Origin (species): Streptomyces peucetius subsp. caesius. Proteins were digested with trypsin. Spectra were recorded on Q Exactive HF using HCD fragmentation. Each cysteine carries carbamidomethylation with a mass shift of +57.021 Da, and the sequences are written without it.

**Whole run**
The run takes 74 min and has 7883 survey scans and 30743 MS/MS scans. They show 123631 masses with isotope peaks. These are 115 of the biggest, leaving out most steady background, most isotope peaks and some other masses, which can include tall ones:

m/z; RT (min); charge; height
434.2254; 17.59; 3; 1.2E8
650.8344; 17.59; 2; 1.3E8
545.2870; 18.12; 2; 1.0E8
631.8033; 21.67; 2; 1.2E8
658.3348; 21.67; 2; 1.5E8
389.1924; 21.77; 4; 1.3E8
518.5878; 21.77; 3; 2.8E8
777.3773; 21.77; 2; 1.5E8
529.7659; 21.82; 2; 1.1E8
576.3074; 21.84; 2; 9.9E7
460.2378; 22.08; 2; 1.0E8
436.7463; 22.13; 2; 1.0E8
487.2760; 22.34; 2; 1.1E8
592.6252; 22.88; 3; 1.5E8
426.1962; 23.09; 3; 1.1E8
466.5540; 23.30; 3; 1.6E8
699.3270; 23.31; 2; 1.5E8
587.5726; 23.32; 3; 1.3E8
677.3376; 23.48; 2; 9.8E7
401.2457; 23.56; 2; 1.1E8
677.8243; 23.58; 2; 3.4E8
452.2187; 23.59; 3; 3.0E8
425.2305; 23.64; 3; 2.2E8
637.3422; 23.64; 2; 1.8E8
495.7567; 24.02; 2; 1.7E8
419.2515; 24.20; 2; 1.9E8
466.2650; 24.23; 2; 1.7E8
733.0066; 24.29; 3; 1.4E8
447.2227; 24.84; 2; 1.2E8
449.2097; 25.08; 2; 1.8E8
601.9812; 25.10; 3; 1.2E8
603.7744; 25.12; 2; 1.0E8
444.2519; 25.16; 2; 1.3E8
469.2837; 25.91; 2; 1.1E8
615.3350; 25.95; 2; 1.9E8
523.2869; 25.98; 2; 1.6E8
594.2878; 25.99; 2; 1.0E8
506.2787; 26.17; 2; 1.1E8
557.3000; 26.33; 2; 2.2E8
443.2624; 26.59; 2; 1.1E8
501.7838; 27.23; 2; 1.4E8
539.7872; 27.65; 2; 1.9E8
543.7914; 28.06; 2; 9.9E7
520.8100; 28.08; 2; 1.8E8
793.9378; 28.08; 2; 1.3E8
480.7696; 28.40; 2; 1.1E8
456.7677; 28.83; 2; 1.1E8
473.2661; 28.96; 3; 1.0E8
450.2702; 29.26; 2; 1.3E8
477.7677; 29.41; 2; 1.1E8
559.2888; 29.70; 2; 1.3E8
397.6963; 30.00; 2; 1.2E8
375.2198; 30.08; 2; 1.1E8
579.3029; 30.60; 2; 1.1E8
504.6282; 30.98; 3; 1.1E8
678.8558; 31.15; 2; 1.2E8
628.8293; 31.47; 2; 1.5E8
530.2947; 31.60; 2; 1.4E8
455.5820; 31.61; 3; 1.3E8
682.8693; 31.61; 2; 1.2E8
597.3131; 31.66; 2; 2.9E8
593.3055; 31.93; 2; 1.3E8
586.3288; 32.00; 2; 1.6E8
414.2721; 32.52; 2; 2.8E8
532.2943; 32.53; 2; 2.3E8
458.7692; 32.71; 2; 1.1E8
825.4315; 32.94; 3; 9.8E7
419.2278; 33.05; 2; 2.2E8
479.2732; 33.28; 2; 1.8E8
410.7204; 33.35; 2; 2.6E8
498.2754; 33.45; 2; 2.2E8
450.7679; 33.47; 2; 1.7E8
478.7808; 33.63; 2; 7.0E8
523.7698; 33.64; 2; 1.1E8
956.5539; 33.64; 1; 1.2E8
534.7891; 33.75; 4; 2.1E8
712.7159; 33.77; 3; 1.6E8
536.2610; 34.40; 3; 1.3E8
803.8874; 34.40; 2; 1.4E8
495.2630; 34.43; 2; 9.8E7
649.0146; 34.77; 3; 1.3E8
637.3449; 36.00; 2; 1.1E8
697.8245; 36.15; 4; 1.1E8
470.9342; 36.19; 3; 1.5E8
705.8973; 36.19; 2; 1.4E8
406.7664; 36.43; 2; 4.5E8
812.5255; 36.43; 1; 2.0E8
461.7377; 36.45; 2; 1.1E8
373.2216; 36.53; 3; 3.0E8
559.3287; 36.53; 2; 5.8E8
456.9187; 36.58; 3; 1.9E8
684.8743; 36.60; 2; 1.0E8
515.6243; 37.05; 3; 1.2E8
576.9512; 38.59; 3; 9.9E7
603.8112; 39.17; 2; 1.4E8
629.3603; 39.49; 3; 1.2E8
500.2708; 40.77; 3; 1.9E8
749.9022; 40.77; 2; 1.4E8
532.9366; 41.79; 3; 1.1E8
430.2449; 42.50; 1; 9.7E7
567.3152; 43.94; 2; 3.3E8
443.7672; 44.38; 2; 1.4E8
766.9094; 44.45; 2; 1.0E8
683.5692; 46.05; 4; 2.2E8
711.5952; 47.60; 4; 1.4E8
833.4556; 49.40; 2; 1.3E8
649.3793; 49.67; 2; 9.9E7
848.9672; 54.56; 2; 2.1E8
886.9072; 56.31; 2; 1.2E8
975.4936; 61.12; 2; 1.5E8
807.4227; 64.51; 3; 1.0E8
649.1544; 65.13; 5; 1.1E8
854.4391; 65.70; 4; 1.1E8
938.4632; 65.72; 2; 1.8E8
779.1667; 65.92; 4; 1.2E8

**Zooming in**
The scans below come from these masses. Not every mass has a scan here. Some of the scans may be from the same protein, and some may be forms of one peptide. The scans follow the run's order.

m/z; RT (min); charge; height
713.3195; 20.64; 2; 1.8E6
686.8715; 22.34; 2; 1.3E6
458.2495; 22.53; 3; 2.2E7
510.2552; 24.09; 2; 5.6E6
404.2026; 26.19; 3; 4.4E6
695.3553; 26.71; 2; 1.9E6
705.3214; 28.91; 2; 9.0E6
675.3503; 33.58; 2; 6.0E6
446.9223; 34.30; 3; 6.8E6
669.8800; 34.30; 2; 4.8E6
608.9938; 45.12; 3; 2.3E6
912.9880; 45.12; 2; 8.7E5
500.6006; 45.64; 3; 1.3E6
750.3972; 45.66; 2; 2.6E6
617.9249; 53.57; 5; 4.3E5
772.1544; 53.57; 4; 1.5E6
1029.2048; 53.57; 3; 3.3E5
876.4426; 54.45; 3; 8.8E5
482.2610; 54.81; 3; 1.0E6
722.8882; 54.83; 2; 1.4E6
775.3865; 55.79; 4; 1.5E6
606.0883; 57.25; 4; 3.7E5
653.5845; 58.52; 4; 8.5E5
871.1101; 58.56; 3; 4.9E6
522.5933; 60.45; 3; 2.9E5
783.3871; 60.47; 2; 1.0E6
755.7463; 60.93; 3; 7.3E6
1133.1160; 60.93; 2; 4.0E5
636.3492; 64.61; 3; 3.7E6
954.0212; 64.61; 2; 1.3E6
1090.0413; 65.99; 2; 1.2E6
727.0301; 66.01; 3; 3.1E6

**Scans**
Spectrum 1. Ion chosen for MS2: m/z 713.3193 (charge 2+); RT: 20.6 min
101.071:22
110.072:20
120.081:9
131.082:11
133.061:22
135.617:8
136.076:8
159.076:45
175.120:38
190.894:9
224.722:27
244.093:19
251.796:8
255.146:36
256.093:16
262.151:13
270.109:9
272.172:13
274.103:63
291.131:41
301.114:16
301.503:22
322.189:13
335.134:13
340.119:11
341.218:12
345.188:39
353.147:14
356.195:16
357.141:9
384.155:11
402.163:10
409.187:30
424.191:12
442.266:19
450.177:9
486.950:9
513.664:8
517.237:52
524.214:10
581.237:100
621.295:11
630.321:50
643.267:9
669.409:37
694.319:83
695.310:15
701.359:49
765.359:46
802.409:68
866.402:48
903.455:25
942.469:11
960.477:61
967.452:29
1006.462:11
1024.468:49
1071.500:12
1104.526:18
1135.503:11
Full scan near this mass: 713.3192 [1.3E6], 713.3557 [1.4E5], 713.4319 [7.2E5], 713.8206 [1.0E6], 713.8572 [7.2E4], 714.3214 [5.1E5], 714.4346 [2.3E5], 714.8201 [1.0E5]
Marked peaks:
175.120,y1 +R
262.151,y2 +S
409.187,y3 +M(ox)
524.214,y4 +D
581.237,y5 +G
694.319,y6 +L
765.359,y7 +A
866.402,y8 +T
967.452,y9 +T
1024.468,y10 +G
159.076,b2 +TG
274.103,b3 +D
402.163,b4 +Q
345.188,y3-64
517.237,y5-64
630.321,y6-64
701.359,y7-64
802.409,y8-64
903.455,y9-64
960.477,y10-64
1006.462,y10-18
1135.503,y11-17
256.093,b3-18
384.155,b4-18
643.267,b7-18
131.082,a2
244.093,internal-DQ
301.114,internal-GDQ
101.071,immonium Q
Assignment: TGDQGTTALGDM(ox)SR (very strong)

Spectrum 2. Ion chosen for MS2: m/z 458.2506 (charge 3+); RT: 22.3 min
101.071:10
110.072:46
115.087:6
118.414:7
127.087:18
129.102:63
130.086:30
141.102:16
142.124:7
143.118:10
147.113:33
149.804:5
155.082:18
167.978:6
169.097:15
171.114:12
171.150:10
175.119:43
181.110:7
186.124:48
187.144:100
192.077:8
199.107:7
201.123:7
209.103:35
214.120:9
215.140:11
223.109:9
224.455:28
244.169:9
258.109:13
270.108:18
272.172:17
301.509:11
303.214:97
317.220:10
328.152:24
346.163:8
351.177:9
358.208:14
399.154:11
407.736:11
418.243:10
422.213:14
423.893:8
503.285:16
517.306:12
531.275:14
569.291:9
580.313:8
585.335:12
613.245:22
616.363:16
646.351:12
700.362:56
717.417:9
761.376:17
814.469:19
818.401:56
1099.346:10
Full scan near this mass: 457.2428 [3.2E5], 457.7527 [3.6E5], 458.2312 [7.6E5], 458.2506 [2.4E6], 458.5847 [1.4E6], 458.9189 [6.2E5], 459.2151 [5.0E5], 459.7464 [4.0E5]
Marked peaks:
147.113,y1 +K
317.220,y3 +AV
503.285,y5 +GE
616.363,y6 +L
717.417,y7 +T
814.469,y8 +P
407.736,y8(2+)
580.313,y11(2+) +HAH
214.120,b2 +NV
351.177,b3 +H
422.213,b4 +A
129.102,y1-18
130.086,y1-17
186.124,a2
258.109,internal-GEA
346.163,internal-HAH
569.291,internal-PTLGEA
110.072,immonium H
Assignment: NVHAHPTLGEAVK (very strong)

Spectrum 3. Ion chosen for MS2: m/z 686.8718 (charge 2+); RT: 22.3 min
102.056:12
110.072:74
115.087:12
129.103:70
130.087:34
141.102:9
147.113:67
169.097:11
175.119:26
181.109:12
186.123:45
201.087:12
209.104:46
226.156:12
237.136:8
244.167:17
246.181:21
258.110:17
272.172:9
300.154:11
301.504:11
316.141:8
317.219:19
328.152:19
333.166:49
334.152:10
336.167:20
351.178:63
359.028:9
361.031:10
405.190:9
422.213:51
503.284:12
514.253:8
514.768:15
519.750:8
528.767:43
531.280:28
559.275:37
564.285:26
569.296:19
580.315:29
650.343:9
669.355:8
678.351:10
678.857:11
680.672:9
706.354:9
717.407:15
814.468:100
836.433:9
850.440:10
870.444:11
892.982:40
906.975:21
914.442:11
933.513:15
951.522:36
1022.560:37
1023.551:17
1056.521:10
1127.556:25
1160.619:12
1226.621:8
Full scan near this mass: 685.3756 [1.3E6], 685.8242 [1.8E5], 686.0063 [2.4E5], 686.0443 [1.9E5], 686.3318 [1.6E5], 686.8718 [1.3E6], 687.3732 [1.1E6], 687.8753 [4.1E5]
The same neutral mass as scan 2, at another charge and at about the same time. Recurring here: that scan's b3, b4, y1, y3, y5, y7, y8 and y11(2+).
Marked peaks:
147.113,y1 +K
246.181,y2 +V
317.219,y3 +A
503.284,y5 +GE
717.407,y7 +TL
814.468,y8 +P
951.522,y9 +H
1022.560,y10 +A
580.315,y11(2+) +H
351.178,b3 +NVH
422.213,b4 +A
559.275,b5 +H
870.444,b8 +PTL
1056.521,b10 +GE
528.767,b10(2+)
1127.556,b11 +A
564.285,b11(2+)
1226.621,b12 +V
129.103,y1-18
130.087,y1-17
933.513,y9-18
333.166,b3-18
334.152,b3-17
405.190,b4-17
519.750,b10-18(2+)
186.123,a2
531.280,a5
678.351,precursor-17(2+)
181.109,internal-HA-28
201.087,internal-EA
209.104,internal-HA
237.136,internal-VH
258.110,internal-GEA
300.154,internal-LGE
336.167,internal-HPT
569.296,internal-PTLGEA
102.056,immonium E
110.072,immonium H
678.857,precursor-17(2+)+i
Assignment: NVHAHPTLGEAVK (very strong)

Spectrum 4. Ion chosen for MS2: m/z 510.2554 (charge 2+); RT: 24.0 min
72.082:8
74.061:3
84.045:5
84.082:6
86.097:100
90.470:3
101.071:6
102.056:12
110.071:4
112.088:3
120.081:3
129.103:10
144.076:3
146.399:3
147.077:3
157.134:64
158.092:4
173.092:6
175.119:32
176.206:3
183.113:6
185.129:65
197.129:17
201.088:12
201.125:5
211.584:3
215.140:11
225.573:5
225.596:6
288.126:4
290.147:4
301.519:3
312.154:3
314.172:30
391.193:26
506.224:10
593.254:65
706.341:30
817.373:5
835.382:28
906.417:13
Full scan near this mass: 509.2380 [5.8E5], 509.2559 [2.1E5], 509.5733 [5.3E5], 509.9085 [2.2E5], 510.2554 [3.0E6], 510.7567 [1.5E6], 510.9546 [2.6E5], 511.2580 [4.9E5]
Marked peaks:
175.119,y1 +R
290.147,y2 +D
391.193,y3 +T
506.224,y4 +D
593.254,y5 +S
706.341,y6 +I
835.382,y7 +E
906.417,y8 +A
185.129,b2 +LA
314.172,b3 +E
158.092,y1-17
288.126,y5-18(2+)
817.373,y7-18
157.134,a2
173.092,internal-AE-28
183.113,internal-IS-18
201.088,internal-AE
201.125,internal-IS
74.061,immonium T
84.045,immonium E-18
86.097,immonium L/I
102.056,immonium E
112.088,immonium R-17
Assignment: LAEISDTDR (very strong)

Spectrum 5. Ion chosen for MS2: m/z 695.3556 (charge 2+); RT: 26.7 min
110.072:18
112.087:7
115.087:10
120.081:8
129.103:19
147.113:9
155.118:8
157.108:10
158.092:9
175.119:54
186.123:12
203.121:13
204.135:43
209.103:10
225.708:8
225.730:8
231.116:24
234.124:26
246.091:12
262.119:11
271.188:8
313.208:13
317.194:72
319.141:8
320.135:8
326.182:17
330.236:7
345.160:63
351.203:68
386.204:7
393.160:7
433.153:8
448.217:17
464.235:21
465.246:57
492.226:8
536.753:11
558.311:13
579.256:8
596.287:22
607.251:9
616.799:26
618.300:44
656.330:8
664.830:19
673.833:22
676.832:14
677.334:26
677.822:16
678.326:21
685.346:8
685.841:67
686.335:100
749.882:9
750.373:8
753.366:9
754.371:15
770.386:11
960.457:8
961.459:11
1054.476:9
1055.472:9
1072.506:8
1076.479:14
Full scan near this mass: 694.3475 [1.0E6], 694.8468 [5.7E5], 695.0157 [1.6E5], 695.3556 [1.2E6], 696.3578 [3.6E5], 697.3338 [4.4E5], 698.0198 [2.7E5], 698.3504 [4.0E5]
Marked peaks:
175.119,y1 +R
317.194,y3 +AA
618.300,y5 +WD
960.457,y8 +NLD
313.208,b2 +RR
770.386,b6
157.108,y1-18
158.092,y1-17
753.366,b6-17
1054.476,b8-17
685.346,precursor-18(2+)
685.841,precursor-17(2+)
112.087,immonium R-17
754.371,b6-17+i
961.459,y8+i
1055.472,b8-17+i
Assignment: RRDNLDWDAAR at M+2 (strong)

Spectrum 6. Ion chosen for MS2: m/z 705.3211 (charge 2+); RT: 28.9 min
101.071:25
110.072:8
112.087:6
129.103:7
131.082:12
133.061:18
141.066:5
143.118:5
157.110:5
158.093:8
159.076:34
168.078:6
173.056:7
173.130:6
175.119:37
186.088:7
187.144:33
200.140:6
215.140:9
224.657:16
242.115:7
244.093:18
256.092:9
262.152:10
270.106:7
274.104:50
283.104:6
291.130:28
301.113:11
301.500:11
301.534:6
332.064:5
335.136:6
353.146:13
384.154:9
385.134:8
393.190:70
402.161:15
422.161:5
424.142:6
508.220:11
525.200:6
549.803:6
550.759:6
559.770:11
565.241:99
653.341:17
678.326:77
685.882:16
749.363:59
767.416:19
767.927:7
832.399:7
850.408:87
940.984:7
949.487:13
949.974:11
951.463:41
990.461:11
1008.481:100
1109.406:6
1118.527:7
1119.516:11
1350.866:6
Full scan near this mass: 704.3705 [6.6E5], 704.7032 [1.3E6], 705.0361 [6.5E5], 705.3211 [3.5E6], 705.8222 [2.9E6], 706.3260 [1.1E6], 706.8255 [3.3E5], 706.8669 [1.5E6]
Relative to scan 1, the neutral mass is about 16.00 Da lighter. Recurring here: scan 1's b2, b3, b4, y1 and y2. Shifted by that mass: scan 1's y3 to 393.190, y4 to 508.220, y5 to 565.241, y6 to 678.326, y7 to 749.363.
Marked peaks:
175.119,y1 +R
262.152,y2 +S
393.190,y3 +M
508.220,y4 +D
565.241,y5 +G
678.326,y6 +L
749.363,y7 +A
850.408,y8 +T
951.463,y9 +T
1008.481,y10 +G
159.076,b2 +TG
274.104,b3 +D
402.161,b4 +Q
157.110,y1-18
158.093,y1-17
832.399,y8-18
990.461,y10-18
1118.527,y11-18
1119.516,y11-17
559.770,y11-18(2+)
141.066,b2-18
256.092,b3-18
384.154,b4-18
385.134,b4-17
131.082,a2
173.056,internal-GD
186.088,internal-QG
244.093,internal-DQ
301.113,internal-GDQ
101.071,immonium Q
112.087,immonium R-17
Assignment: TGDQGTTALGDMSR (very strong)

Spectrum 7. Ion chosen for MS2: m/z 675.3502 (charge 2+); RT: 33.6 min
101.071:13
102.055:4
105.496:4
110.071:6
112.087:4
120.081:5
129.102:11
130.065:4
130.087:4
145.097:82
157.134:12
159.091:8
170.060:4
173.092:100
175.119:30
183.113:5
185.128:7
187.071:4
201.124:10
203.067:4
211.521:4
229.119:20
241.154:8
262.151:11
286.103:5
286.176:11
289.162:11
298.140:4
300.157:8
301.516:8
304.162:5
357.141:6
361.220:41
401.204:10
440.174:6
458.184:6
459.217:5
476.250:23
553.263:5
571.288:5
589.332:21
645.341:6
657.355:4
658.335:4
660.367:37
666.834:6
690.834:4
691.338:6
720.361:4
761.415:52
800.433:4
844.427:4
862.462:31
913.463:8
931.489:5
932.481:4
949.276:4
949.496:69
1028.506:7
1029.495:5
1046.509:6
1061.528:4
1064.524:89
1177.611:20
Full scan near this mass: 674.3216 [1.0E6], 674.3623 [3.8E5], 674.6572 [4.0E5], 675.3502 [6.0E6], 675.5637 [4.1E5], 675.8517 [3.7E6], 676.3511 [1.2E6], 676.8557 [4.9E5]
Marked peaks:
175.119,y1 +R
262.151,y2 +S
361.220,y3 +V
476.250,y4 +D
589.332,y5 +I
660.367,y6 +A
761.415,y7 +T
862.462,y8 +T
949.496,y9 +S
1064.524,y10 +D
1177.611,y11 +I
173.092,b2 +TA
286.176,b3 +I
401.204,b4 +D
459.217,y4-17
931.489,y9-18
1046.509,y10-18
145.097,a2
666.834,precursor-17(2+)
157.134,internal-AI-28
185.128,internal-AI
201.124,internal-ID-28
203.067,internal-DS
229.119,internal-ID
300.157,internal-AID
112.087,immonium R-17
Assignment: TAIDSTTAIDVSR (very strong)

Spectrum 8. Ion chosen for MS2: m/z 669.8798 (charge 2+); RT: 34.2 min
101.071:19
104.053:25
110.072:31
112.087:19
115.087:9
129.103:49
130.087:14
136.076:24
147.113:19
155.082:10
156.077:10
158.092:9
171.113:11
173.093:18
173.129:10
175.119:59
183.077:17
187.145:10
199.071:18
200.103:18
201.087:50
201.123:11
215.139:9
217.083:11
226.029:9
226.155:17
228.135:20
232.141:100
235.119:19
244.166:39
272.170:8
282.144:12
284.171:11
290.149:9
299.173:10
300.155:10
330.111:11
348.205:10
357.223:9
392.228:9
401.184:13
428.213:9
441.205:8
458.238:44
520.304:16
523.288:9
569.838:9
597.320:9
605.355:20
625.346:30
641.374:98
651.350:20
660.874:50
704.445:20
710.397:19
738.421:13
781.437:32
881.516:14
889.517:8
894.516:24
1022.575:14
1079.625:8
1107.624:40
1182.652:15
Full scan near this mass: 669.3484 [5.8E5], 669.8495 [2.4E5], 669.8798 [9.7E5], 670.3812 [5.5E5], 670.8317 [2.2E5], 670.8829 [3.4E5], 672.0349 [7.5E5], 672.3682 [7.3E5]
Marked peaks:
175.119,y1 +R
232.141,y2 +G
458.238,y4 +PE
520.304,y9(2+)
569.838,y10(2+) +V
605.355,y11(2+) +A
201.087,b2 +EA
300.155,b3 +V
428.213,b4 +Q
881.516,b8
1107.624,b10 +PE
158.092,y1-17
441.205,y4-17
710.397,y6-17
781.437,y7-17
894.516,y8-17
1022.575,y9-17
183.077,b2-18
282.144,b3-18
523.288,b5-18
173.093,a2
1079.625,a10
660.874,precursor-18(2+)
171.113,internal-AV
228.135,internal-VQ
299.173,internal-AVQ
101.071,immonium Q
112.087,immonium R-17
Assignment: EAVQLALRPEGR (very strong)

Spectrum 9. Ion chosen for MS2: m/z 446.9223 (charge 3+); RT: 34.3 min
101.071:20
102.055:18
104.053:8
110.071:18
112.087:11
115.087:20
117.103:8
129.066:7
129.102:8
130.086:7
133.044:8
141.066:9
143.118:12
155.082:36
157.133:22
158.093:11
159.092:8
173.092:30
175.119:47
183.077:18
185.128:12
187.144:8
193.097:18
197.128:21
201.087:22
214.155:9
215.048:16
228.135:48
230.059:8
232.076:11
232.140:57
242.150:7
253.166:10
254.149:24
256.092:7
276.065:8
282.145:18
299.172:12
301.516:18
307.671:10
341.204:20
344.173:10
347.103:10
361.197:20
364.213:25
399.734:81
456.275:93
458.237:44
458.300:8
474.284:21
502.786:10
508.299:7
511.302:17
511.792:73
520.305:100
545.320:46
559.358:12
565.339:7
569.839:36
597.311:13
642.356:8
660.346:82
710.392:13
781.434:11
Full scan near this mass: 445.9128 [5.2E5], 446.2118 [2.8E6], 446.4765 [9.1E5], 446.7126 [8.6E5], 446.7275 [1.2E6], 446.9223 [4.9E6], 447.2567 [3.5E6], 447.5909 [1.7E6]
The same neutral mass as scan 8, in a different charge state and at about the same time. The peaks in common include scan 8's b2, y1, y2, y4, y9(2+) and y10(2+).
Marked peaks:
175.119,y1 +R
232.140,y2 +G
458.237,y4 +PE
307.671,y5(2+) +R
364.213,y6(2+) +L
399.734,y7(2+) +A
456.275,y8(2+) +L
520.305,y9(2+) +Q
569.839,y10(2+) +V
201.087,b2 +EA
158.093,y1-17
597.311,y5-17
710.392,y6-17
781.434,y7-17
511.302,y9-18(2+)
511.792,y9-17(2+)
183.077,b2-18
282.145,b3-18
102.055,a1
173.092,a2
157.133,internal-LA-28
185.128,internal-LA
214.155,internal-QL-28
228.135,internal-VQ
242.150,internal-QL
299.172,internal-AVQ
101.071,immonium Q
112.087,immonium R-17
Assignment: EAVQLALRPEGR (very strong)
Probably mixed in: ACDALWR, charge 2, m/z 446.21; its peaks: b2 232.076, b3 347.103, y2 361.197, y3 474.284, y4 545.320, y5 660.346

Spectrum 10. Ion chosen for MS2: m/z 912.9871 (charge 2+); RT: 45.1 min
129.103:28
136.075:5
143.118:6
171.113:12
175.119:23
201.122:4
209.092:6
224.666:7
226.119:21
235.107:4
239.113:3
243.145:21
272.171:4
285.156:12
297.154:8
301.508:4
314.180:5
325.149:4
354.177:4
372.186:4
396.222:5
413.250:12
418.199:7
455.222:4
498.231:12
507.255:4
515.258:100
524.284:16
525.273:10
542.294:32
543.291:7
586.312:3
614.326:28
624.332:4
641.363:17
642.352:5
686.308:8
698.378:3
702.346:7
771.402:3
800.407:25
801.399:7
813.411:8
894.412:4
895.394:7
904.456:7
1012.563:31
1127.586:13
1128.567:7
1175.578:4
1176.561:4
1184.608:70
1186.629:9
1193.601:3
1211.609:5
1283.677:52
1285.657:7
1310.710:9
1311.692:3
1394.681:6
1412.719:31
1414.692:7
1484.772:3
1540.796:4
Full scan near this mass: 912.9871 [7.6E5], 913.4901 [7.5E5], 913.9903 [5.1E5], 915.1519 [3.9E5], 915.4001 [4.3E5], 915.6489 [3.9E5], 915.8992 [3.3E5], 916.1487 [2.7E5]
Marked peaks:
175.119,y1 +R
515.258,y5
614.326,y6 +V
800.407,y7 +W
1012.563,y9 +VL
1127.586,y10 +D
1184.608,y11 +G
1283.677,y12 +V
1412.719,y13 +E
171.113,b2 +VA
285.156,b3 +N
413.250,b4 +K
542.294,b5 +E
641.363,b6 +V
698.378,b7 +G
813.411,b8 +D
1310.710,b12
498.231,y5-17
396.222,b4-17
524.284,b5-18
525.273,b5-17
624.332,b6-17
143.118,a2
243.145,internal-NK
314.180,internal-ANK
354.177,internal-NKE-18
372.186,internal-NKE
Assignment: VANKEVGDVLWVPGGER (very strong)

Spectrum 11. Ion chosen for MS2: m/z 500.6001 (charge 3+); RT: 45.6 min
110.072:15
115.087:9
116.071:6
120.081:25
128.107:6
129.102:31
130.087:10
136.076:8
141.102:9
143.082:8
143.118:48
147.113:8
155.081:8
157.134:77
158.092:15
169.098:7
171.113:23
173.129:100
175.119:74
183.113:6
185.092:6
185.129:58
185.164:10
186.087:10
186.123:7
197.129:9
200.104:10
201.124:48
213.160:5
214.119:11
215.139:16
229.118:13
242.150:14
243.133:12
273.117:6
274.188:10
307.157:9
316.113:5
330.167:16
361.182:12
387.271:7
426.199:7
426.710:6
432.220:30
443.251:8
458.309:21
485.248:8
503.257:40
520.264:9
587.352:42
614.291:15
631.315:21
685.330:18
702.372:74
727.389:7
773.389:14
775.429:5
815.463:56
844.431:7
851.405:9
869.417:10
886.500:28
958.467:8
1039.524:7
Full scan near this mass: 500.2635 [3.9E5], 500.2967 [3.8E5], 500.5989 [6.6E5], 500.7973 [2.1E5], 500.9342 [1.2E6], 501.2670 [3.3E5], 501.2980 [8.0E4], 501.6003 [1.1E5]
Marked peaks:
175.119,y1 +R
361.182,y3 +AD
432.220,y4 +A
503.257,y5 +A
631.315,y6 +Q
773.389,y8 +AA
844.431,y9 +A
958.467,y10 +N
201.124,b2 +SI
330.167,b3 +E
443.251,b4 +L
727.389,b7 +VNA
158.092,y1-17
273.117,y2-17
485.248,y5-18
614.291,y6-17
307.157,y6-18(2+)
685.330,y7-17
1039.524,y11-18
520.264,y11-18(2+)
183.113,b2-18
173.129,a2
214.119,internal-AAA
Assignment: SIELVNAAAQAAADR (very strong)
Probably mixed in: LALDEALVR, charge 2, m/z 500.30; its peaks: b2 185.129, y2 274.188, y3 387.271, y4 458.309, y5 587.352, y7 815.463, y8 886.500

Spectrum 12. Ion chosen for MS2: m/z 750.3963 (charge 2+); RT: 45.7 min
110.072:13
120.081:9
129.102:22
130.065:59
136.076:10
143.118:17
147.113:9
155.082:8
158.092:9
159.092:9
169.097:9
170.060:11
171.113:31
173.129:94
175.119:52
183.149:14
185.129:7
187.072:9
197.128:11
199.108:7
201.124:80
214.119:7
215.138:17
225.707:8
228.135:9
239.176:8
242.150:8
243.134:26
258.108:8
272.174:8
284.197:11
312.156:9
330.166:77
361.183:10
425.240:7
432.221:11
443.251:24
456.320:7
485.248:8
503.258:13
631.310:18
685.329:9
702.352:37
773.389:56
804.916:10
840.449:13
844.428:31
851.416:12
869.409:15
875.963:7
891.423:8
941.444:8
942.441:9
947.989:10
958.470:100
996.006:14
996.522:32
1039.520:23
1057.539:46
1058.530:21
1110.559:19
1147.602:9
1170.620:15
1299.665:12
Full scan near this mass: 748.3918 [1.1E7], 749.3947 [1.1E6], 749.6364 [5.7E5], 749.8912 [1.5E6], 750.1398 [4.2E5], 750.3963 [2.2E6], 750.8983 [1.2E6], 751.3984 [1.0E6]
The same neutral mass as scan 11, at another charge and at about the same time. Recurring here: scan 11's y1, y3, y4, y5, y6, y8, y9 and y10.
Marked peaks:
175.119,y1 +R
361.183,y3 +AD
432.221,y4 +A
503.258,y5 +A
631.310,y6 +Q
702.352,y7 +A
773.389,y8 +A
844.428,y9 +A
958.470,y10 +N
1057.539,y11 +V
1170.620,y12 +L
1299.665,y13 +E
201.124,b2 +SI
330.166,b3 +E
443.251,b4 +L
158.092,y1-17
485.248,y5-18
685.329,y7-17
941.444,y10-17
1039.520,y11-18
312.156,b3-18
425.240,b4-18
173.129,a2
187.072,internal-AD
214.119,internal-VN
215.138,internal-IE-28
243.134,internal-IE
258.108,internal-AAD
Assignment: SIELVNAAAQAAADR (very strong)

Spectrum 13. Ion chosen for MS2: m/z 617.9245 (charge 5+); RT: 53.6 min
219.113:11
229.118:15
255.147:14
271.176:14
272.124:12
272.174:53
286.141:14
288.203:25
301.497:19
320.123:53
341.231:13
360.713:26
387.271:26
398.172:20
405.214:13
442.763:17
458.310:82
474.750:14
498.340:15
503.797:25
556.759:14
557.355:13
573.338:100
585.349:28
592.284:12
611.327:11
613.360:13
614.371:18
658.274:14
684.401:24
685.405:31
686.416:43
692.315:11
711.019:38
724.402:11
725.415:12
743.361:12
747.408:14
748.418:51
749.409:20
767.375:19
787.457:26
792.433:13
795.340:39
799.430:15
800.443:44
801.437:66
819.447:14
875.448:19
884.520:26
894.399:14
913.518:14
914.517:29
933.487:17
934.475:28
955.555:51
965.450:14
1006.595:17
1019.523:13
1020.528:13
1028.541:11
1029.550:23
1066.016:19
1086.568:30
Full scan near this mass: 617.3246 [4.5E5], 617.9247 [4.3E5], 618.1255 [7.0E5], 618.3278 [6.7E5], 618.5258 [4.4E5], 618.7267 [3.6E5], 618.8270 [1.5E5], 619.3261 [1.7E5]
Marked peaks:
288.203,y2 +LR
387.271,y3 +V
458.310,y4 +A
573.338,y5 +D
686.416,y6 +I
787.457,y7 +T
955.555,y9 +PA
875.448,y16(2+)
341.231,b3 +IAR
585.349,b5 +PF
748.418,b6 +Y
819.447,b7 +A
474.750,b8(2+) +E
1019.523,b9 +A
1066.016,b19(2+)
711.019,b19(3+)
743.361,b20(3+) +P
271.176,y2-17
801.437,b7-18
557.355,a5
219.113,internal-AF
229.118,internal-ID
272.124,internal-AEA
286.141,internal-DAV
1020.528,b9+i
Assignment: IARPFYAEAFAVHEERGADPATIDAVLR (very strong)

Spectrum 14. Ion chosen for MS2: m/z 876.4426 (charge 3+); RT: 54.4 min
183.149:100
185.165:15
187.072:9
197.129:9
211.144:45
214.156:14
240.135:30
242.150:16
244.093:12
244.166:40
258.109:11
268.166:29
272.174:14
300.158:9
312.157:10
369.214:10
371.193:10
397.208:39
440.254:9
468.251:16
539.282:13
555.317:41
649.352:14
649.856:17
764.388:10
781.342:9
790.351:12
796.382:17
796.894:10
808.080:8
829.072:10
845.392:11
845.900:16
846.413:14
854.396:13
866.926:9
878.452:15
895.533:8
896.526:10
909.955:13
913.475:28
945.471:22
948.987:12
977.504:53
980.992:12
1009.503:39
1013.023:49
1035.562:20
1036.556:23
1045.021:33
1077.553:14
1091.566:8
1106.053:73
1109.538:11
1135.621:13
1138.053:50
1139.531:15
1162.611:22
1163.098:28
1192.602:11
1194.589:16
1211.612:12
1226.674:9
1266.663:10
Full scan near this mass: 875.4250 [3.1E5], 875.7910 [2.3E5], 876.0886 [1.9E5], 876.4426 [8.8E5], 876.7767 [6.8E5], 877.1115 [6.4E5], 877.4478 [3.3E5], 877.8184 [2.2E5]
Marked peaks:
796.382,y14(2+)
909.955,y16(2+) +QV
945.471,y17(2+) +A
980.992,y18(2+) +A
1009.503,y19(2+) +G
1045.021,y20(2+) +A
1109.538,y21(2+) +E
1138.053,y22(2+) +G
1194.589,y23(2+) +L
240.135,b3 +AAP
539.282,b6 +LGE
1036.556,b12
1211.612,y10-18
764.388,y14-64(2+)
913.475,y17-64(2+)
948.987,y18-64(2+)
977.504,y19-64(2+)
1013.023,y20-64(2+)
1106.053,y22-64(2+)
258.109,internal-GEA
268.166,internal-PLG
300.158,internal-LGE
371.193,internal-LGEA
397.208,internal-PLGE
Assignment: AAPLGEAGAAQVGSAFYSFSPAM(ox)VRR (strong)

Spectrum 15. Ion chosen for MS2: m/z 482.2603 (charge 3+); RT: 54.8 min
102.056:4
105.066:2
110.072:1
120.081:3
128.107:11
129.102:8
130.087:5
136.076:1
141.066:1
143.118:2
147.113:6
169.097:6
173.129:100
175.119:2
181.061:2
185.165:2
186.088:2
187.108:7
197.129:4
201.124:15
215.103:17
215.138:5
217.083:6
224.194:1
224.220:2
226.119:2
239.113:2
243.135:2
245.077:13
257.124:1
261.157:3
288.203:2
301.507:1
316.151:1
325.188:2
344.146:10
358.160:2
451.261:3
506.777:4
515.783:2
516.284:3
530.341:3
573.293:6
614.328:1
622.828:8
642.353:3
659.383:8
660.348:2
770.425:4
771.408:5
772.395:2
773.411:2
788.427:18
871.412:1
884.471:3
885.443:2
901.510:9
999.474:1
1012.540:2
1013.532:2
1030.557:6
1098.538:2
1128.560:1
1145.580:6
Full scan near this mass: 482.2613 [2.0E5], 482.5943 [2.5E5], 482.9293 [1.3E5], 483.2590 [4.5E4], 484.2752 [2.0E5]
Marked peaks:
147.113,y1 +K
261.157,y2 +N
530.341,y4 +RL
659.383,y5 +E
788.427,y6 +E
901.510,y7 +I
451.261,y7(2+)
1030.557,y8 +E
515.783,y8(2+)
1145.580,y9 +D
573.293,y9(2+)
622.828,y10(2+) +V
201.124,b2 +SI
129.102,y1-18
130.087,y1-17
642.353,y5-17
1012.540,y8-18
1013.532,y8-17
506.777,y8-18(2+)
1128.560,y9-17
173.129,a2
187.108,internal-VD-28
215.103,internal-VD
215.138,internal-EI-28
217.083,internal-DE-28
243.135,internal-EI
245.077,internal-DE
344.146,internal-VDE
358.160,internal-DEI
102.056,immonium E
Assignment: SIVDEIEERLNK (very strong)

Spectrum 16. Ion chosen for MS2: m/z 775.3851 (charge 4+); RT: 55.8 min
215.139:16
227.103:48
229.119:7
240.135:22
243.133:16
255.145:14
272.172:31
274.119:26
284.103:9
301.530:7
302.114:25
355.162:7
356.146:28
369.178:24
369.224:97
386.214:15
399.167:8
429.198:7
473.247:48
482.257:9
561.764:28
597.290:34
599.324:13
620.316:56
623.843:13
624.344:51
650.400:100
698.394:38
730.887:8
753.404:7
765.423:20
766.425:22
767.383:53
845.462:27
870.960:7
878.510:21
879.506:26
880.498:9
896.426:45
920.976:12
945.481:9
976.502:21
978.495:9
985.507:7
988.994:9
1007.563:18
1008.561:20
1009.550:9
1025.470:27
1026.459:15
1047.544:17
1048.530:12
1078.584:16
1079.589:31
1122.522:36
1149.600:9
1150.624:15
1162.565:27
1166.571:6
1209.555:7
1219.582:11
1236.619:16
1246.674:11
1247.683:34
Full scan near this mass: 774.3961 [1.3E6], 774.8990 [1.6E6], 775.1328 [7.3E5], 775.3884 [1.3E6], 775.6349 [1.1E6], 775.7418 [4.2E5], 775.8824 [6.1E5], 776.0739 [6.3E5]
Marked peaks:
272.172,y2 +PR
386.214,y3 +N
473.247,y4 +S
620.316,y5 +F
767.383,y6 +F
896.426,y7 +E
1025.470,y8 +E
1122.522,y9 +P
561.764,y9(2+)
1209.555,y10 +S
599.324,b6
698.394,b7 +V
845.462,b8 +F
976.502,b9 +M
1047.544,b10 +A
1162.565,b11 +D
1219.582,b12 +G
730.887,b14(2+) +KI
255.145,y2-17
356.146,internal-PEE
429.198,internal-VEEA
Assignment: SAANRVVFMADGKIVEEASPEEFFSNPR at M+1 (very strong)

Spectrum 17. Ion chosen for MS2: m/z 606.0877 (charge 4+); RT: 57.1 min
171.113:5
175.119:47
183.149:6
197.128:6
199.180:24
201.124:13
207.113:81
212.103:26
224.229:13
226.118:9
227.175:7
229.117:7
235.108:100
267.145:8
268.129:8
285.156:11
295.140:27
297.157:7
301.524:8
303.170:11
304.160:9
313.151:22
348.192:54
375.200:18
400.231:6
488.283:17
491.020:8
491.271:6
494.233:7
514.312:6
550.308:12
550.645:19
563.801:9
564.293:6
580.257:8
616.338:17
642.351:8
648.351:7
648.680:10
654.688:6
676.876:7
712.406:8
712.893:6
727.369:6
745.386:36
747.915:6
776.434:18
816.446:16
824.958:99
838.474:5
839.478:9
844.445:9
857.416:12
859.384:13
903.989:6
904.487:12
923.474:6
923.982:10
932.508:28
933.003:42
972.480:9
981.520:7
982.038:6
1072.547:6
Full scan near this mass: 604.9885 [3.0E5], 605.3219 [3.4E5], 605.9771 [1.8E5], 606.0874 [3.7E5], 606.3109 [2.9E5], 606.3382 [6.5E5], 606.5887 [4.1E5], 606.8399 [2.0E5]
Marked peaks:
175.119,y1 +R
563.801,y9(2+)
676.876,y11(2+) +LL
712.406,y12(2+) +A
747.915,y13(2+) +A
776.434,y14(2+) +G
824.958,y15(2+) +P
550.308,y15(3+)
903.989,y17(2+) +GT
932.508,y18(2+) +G
235.108,b2 +SF
348.192,b3 +I
816.446,b17(2+)
844.445,y7-17
923.982,y18-17(2+)
207.113,a2
199.180,internal-IL-28
201.124,internal-TV
212.103,internal-PGG
226.118,internal-PGA
227.175,internal-IL
297.157,internal-PGAA
313.151,internal-PGGT
550.645,y15(3+)+i
904.487,y17(2+)+i
933.003,y18(2+)+i
Assignment: SFILPGGTPGAALLHQACTVVRR (very strong)

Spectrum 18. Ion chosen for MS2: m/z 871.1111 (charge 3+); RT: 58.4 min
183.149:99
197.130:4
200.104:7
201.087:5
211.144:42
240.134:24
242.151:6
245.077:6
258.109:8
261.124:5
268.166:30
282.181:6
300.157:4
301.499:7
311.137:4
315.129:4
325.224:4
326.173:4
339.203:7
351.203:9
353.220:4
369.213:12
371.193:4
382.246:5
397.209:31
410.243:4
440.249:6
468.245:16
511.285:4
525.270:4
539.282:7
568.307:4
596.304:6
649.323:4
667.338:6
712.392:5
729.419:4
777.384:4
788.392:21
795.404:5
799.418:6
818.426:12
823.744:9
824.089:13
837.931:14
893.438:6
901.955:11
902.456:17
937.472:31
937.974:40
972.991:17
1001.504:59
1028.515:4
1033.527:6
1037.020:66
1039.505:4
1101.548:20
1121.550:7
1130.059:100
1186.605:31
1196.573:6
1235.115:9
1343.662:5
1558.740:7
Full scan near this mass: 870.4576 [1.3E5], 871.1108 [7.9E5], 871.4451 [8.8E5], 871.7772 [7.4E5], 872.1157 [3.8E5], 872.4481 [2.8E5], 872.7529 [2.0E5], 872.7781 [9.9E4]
Compared with scan 14, this peptide measures about 15.99 Da lighter. The peaks in common include scan 14's b3 and b6. Shifted by that mass, divided by the ion's charge: scan 14's y14(2+) to 788.392, y16(2+) to 901.955, y18(2+) to 972.991, y19(2+) to 1001.504, y20(2+) to 1037.020.
Marked peaks:
729.419,y6
788.392,y14(2+)
837.931,y15(2+) +V
901.955,y16(2+) +Q
972.991,y18(2+) +AA
1001.504,y19(2+) +G
1037.020,y20(2+) +A
1101.548,y21(2+) +E
1130.059,y22(2+) +G
1186.605,y23(2+) +L
1235.115,y24(2+) +P
240.134,b3 +AAP
353.220,b4 +L
410.243,b5 +G
539.282,b6 +E
667.338,b8 +AG
937.472,b11 +AAQ
712.392,y6-17
799.418,y7-17
1033.527,y9-17
1196.573,y10-17
1343.662,y11-17
1558.740,y14-17
893.438,y16-17(2+)
1028.515,y20-17(2+)
1121.550,y22-17(2+)
649.323,b8-18
325.224,a4
382.246,a5
511.285,a6
183.149,internal-PL-28
200.104,internal-AQ
201.087,internal-EA
211.144,internal-PL
258.109,internal-GEA
268.166,internal-PLG
282.181,internal-APL
300.157,internal-LGE
311.137,internal-FY
315.129,internal-GEAG
339.203,internal-APLG
371.193,internal-LGEA
397.209,internal-PLGE
468.245,internal-PLGEA
525.270,internal-PLGEAG
902.456,y16(2+)+i
Assignment: AAPLGEAGAAQVGSAFYSFSPAMVRR (strong)

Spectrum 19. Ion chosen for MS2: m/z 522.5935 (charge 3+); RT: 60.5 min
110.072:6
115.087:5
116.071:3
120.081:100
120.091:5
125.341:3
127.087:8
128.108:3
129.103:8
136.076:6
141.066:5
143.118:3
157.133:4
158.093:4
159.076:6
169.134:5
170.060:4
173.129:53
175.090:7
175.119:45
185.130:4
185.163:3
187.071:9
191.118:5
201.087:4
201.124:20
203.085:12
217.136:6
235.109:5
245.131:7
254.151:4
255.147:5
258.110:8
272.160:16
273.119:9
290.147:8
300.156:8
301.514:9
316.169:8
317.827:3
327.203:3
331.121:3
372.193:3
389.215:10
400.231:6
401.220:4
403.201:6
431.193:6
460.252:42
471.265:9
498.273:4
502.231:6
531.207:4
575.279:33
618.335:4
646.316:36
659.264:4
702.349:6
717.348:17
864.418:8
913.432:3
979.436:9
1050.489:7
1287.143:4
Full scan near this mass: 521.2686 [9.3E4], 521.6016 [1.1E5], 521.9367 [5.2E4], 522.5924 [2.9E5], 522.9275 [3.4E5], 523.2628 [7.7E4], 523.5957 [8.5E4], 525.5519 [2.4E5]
Marked peaks:
175.119,y1 +R
290.147,y2 +D
389.215,y3 +V
460.252,y4 +A
575.279,y5 +D
646.316,y6 +A
717.348,y7 +A
864.418,y8 +F
1050.489,y10 +AD
201.124,b2 +TV
272.160,b3 +A
403.201,b4 +M
702.349,b7 +LAD
158.093,y1-17
273.119,y2-17
372.193,y3-17
254.151,b3-18
498.273,b5-18
173.129,a2
157.133,internal-LA-28
159.076,internal-AD-28
175.090,internal-AM-28
185.130,internal-LA
187.071,internal-AD
203.085,internal-AM
217.136,internal-ML-28
245.131,internal-ML
258.110,internal-AAD
300.156,internal-LAD
316.169,internal-AML
431.193,internal-MLAD
120.081,immonium F
Assignment: TVAMLADFAADAVDR (very strong)

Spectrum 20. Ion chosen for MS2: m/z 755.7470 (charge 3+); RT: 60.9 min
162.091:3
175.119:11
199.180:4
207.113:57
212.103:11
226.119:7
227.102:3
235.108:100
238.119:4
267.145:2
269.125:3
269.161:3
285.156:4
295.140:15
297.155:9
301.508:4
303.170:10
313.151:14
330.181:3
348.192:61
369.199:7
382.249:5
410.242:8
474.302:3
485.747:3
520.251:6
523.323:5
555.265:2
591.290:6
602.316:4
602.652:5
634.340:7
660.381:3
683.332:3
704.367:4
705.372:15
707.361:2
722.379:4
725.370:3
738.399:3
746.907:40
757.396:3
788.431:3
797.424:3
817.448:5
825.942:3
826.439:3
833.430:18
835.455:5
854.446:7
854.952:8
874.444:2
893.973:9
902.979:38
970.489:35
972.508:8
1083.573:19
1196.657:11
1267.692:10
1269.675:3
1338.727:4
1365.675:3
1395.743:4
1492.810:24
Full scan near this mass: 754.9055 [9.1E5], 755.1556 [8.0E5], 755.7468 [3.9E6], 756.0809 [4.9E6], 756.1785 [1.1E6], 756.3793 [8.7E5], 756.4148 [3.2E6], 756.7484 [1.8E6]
Against scan 17, the neutral mass is about 156.10 Da lighter. The peaks in common include that scan's b2, b3 and y1. Moved by the same mass, divided by the ion's charge: that scan's y9(2+) to 485.747 (y8(2+) here), y15(2+) to 746.907 (y14(2+) here), y17(2+) to 825.942 (y16(2+) here), y18(2+) to 854.446 (y17(2+) here).
Marked peaks:
175.119,y1 +R
474.302,y4 +TVV
634.340,y5 +C
705.372,y6 +A
833.430,y7 +Q
970.489,y8 +H
485.747,y8(2+)
1083.573,y9 +L
1196.657,y10 +L
1267.692,y11 +A
1338.727,y12 +A
1395.743,y13 +G
1492.810,y14 +P
746.907,y14(2+)
797.424,y15(2+) +T
825.942,y16(2+) +G
854.446,y17(2+) +G
902.979,y18(2+) +P
235.108,b2 +SF
348.192,b3 +I
738.399,y14-17(2+)
788.431,y15-18(2+)
893.973,y18-18(2+)
330.181,b3-18
207.113,a2
212.103,internal-PGG
226.119,internal-PGA
297.155,internal-PGAA
313.151,internal-PGGT
410.242,internal-PGAAL
523.323,internal-PGAALL
826.439,y16(2+)+i
854.952,y17(2+)+i
Assignment: SFILPGGTPGAALLHQACTVVR (very strong)
Probably mixed in: DKAYKDTLYVDDLVAPGTVNTMPEATLEAVADHGR, charge 5, m/z 755.98; its peaks: y3 369.199, y5 555.265, y7 725.370, y13 1365.675

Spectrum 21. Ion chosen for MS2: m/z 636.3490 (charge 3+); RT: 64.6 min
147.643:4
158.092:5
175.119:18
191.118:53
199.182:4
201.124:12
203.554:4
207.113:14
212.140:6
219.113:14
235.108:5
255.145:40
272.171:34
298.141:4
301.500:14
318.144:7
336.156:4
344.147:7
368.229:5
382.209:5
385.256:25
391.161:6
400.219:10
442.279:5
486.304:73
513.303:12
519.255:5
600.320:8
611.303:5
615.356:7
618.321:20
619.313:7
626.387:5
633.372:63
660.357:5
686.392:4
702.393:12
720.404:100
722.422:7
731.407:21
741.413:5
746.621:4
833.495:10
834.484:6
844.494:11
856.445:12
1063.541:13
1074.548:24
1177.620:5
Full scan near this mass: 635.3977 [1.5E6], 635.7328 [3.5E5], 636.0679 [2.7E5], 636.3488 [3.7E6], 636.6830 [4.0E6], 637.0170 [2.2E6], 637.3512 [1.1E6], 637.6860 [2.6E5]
Marked peaks:
175.119,y1 +R
272.171,y2 +P
385.256,y3 +L
486.304,y4 +T
633.372,y5 +F
720.404,y6 +S
833.495,y7 +L
1063.541,y9 +DD
219.113,b2 +AF
391.161,b4 +GD
519.255,b5 +K
618.321,b6 +V
731.407,b7 +L
844.494,b8 +I
1074.548,b10 +DD
158.092,y1-17
255.145,y2-17
368.229,y3-17
615.356,y5-18
702.393,y6-18
600.320,b6-18
191.118,a2
201.124,internal-LS
207.113,internal-SF-28
235.108,internal-SF
318.144,internal-SFT-18
336.156,internal-SFT
344.147,internal-IDD
400.219,internal-GDKV
Assignment: AFGDKVLIDDLSFTLPR (very strong)

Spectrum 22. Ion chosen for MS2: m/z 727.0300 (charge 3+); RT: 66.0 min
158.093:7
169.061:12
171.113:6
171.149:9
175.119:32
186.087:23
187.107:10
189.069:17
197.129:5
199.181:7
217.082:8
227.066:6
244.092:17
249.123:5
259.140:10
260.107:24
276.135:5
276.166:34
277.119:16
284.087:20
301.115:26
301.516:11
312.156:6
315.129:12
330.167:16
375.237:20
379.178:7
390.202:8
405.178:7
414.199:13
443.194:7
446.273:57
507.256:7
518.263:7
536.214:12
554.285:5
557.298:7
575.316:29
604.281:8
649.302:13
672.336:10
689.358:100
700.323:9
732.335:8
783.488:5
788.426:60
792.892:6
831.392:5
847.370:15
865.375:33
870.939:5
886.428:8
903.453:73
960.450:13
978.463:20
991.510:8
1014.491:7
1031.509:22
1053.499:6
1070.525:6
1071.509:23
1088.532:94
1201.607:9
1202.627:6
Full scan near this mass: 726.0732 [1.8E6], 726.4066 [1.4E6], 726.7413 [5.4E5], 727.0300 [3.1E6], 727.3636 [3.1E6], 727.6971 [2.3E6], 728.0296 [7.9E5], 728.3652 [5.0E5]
Marked peaks:
175.119,y1 +R
276.166,y2 +T
375.237,y3 +V
446.273,y4 +A
575.316,y5 +E
689.358,y6 +N
788.426,y7 +V
903.453,y8 +D
1031.509,y9 +Q
1088.532,y10 +G
1201.607,y11 +I
189.069,b2 +MG
260.107,b3 +A
536.214,b5 +FE
649.302,b6 +L
865.375,b8 +TD
978.463,b9 +L
158.093,y1-17
259.140,y2-17
672.336,y6-17
886.428,y8-17
1014.491,y9-17
507.256,y9-18(2+)
1070.525,y10-18
1071.509,y10-17
732.335,b7-18
847.370,b8-18
960.450,b9-18
171.113,internal-IG
186.087,internal-GQ
217.082,internal-TD
244.092,internal-QD
249.123,internal-FE-28
276.135,internal-GAF
277.119,internal-FE
301.115,internal-GQD
312.156,internal-LTD-18
315.129,internal-NEA
330.167,internal-LTD
390.202,internal-FEL
405.178,internal-GAFE
414.199,internal-IGQD
Assignment: MGAFELTDLIGQDVNEAVTR (very strong)

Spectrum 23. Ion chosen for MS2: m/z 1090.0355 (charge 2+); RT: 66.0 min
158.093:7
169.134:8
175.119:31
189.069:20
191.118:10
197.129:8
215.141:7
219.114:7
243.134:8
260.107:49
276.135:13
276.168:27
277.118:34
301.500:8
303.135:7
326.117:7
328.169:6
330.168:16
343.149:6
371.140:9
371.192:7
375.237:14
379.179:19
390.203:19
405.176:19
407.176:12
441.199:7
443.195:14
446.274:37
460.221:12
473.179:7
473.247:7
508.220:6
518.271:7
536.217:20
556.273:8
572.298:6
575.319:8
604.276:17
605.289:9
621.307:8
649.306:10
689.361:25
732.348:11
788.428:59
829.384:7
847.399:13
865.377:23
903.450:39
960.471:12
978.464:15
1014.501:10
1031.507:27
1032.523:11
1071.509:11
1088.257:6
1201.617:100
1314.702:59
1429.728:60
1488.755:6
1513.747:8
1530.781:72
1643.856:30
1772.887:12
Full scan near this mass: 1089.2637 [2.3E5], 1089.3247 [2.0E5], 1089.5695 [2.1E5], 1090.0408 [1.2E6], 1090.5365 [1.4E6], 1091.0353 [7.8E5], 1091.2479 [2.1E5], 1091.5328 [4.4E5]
The same neutral mass as scan 22, in a different charge state and at about the same time. The peaks in common include that scan's y3, y4, y5, y6, y7, y8, y9 and y11.
Marked peaks:
175.119,y1 +R
276.168,y2 +T
375.237,y3 +V
446.274,y4 +A
575.319,y5 +E
689.361,y6 +N
788.428,y7 +V
903.450,y8 +D
1031.507,y9 +Q
1201.617,y11 +IG
1314.702,y12 +L
1429.728,y13 +D
1530.781,y14 +T
1643.856,y15 +L
1772.887,y16 +E
189.069,b2 +MG
260.107,b3 +A
407.176,b4 +F
536.217,b5 +E
649.306,b6 +L
865.377,b8 +TD
978.464,b9 +L
158.093,y1-17
1014.501,y9-17
1071.509,y10-17
1513.747,y14-17
732.348,b7-18
379.179,a4
508.220,a5
621.307,a6
191.118,internal-AF-28
197.129,internal-LT-18
215.141,internal-LT
219.114,internal-AF
243.134,internal-EL
276.135,internal-GAF
277.118,internal-FE
330.168,internal-LTD
390.203,internal-FEL
405.176,internal-GAFE
Assignment: MGAFELTDLIGQDVNEAVTR (strong)

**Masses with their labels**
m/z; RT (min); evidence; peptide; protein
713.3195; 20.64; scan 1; TGDQGTTALGDM(ox)SR; Corrinoid adenosyltransferase (A0ABY6IBN4)
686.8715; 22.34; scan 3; NVHAHPTLGEAVK; lpdA
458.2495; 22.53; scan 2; NVHAHPTLGEAVK; lpdA
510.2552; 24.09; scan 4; LAEISDTDR; -
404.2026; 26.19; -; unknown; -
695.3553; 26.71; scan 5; RRDNLDWDAAR at M+2; -
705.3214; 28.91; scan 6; TGDQGTTALGDMSR; Corrinoid adenosyltransferase (A0ABY6IBN4)
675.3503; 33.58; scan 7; TAIDSTTAIDVSR; 3-hydroxyacyl-CoA dehydrogenase (A0ABY6I9E0)
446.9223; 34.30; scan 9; EAVQLALRPEGR; -
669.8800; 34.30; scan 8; EAVQLALRPEGR; -
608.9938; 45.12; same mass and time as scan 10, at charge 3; VANKEVGDVLWVPGGER; Corrinoid adenosyltransferase (A0ABY6IBN4)
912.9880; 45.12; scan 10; VANKEVGDVLWVPGGER; Corrinoid adenosyltransferase (A0ABY6IBN4)
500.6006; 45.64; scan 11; SIELVNAAAQAAADR; rsfS
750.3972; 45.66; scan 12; SIELVNAAAQAAADR; rsfS
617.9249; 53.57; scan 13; IARPFYAEAFAVHEERGADPATIDAVLR; -
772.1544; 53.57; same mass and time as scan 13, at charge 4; IARPFYAEAFAVHEERGADPATIDAVLR; -
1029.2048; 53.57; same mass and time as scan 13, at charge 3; IARPFYAEAFAVHEERGADPATIDAVLR; -
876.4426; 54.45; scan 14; AAPLGEAGAAQVGSAFYSFSPAM(ox)VRR; -
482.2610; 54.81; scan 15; SIVDEIEERLNK; rsfS
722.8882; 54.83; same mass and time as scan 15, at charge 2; SIVDEIEERLNK; rsfS
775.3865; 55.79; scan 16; SAANRVVFMADGKIVEEASPEEFFSNPR at M+1; -
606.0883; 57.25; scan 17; SFILPGGTPGAALLHQACTVVRR; Corrinoid adenosyltransferase (A0ABY6IBN4)
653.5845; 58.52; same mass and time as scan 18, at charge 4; AAPLGEAGAAQVGSAFYSFSPAMVRR; -
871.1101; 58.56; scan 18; AAPLGEAGAAQVGSAFYSFSPAMVRR; -
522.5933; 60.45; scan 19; TVAMLADFAADAVDR; 3-hydroxyacyl-CoA dehydrogenase (A0ABY6I9E0)
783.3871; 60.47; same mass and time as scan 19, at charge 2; TVAMLADFAADAVDR; 3-hydroxyacyl-CoA dehydrogenase (A0ABY6I9E0)
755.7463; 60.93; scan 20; SFILPGGTPGAALLHQACTVVR; Corrinoid adenosyltransferase (A0ABY6IBN4)
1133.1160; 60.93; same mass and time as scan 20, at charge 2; SFILPGGTPGAALLHQACTVVR; Corrinoid adenosyltransferase (A0ABY6IBN4)
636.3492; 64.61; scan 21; AFGDKVLIDDLSFTLPR; -
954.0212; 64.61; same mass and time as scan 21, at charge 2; AFGDKVLIDDLSFTLPR; -
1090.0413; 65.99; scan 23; MGAFELTDLIGQDVNEAVTR; 3-hydroxyacyl-CoA dehydrogenase (A0ABY6I9E0)
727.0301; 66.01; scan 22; MGAFELTDLIGQDVNEAVTR; 3-hydroxyacyl-CoA dehydrogenase (A0ABY6I9E0)

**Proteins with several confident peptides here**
- Scans 1, 6, 10, 17 and 20: 4 peptides of Corrinoid adenosyltransferase (OGH68_25115, A0ABY6IBN4). These scans cover residues 11-24, 115-137 and 174-190 of its 190 residues.
- Scans 7, 19, 22 and 23: 3 peptides of 3-hydroxyacyl-CoA dehydrogenase (OGH68_18865, A0ABY6I9E0). These scans cover residues 2-14, 236-255 and 428-442 of its 511 residues.
- Scans 11, 12 and 15: 2 peptides of Ribosomal silencing factor RsfS (rsfS, A0ABY6IHI9). These scans cover residues 7-21 and 54-65 of its 144 residues.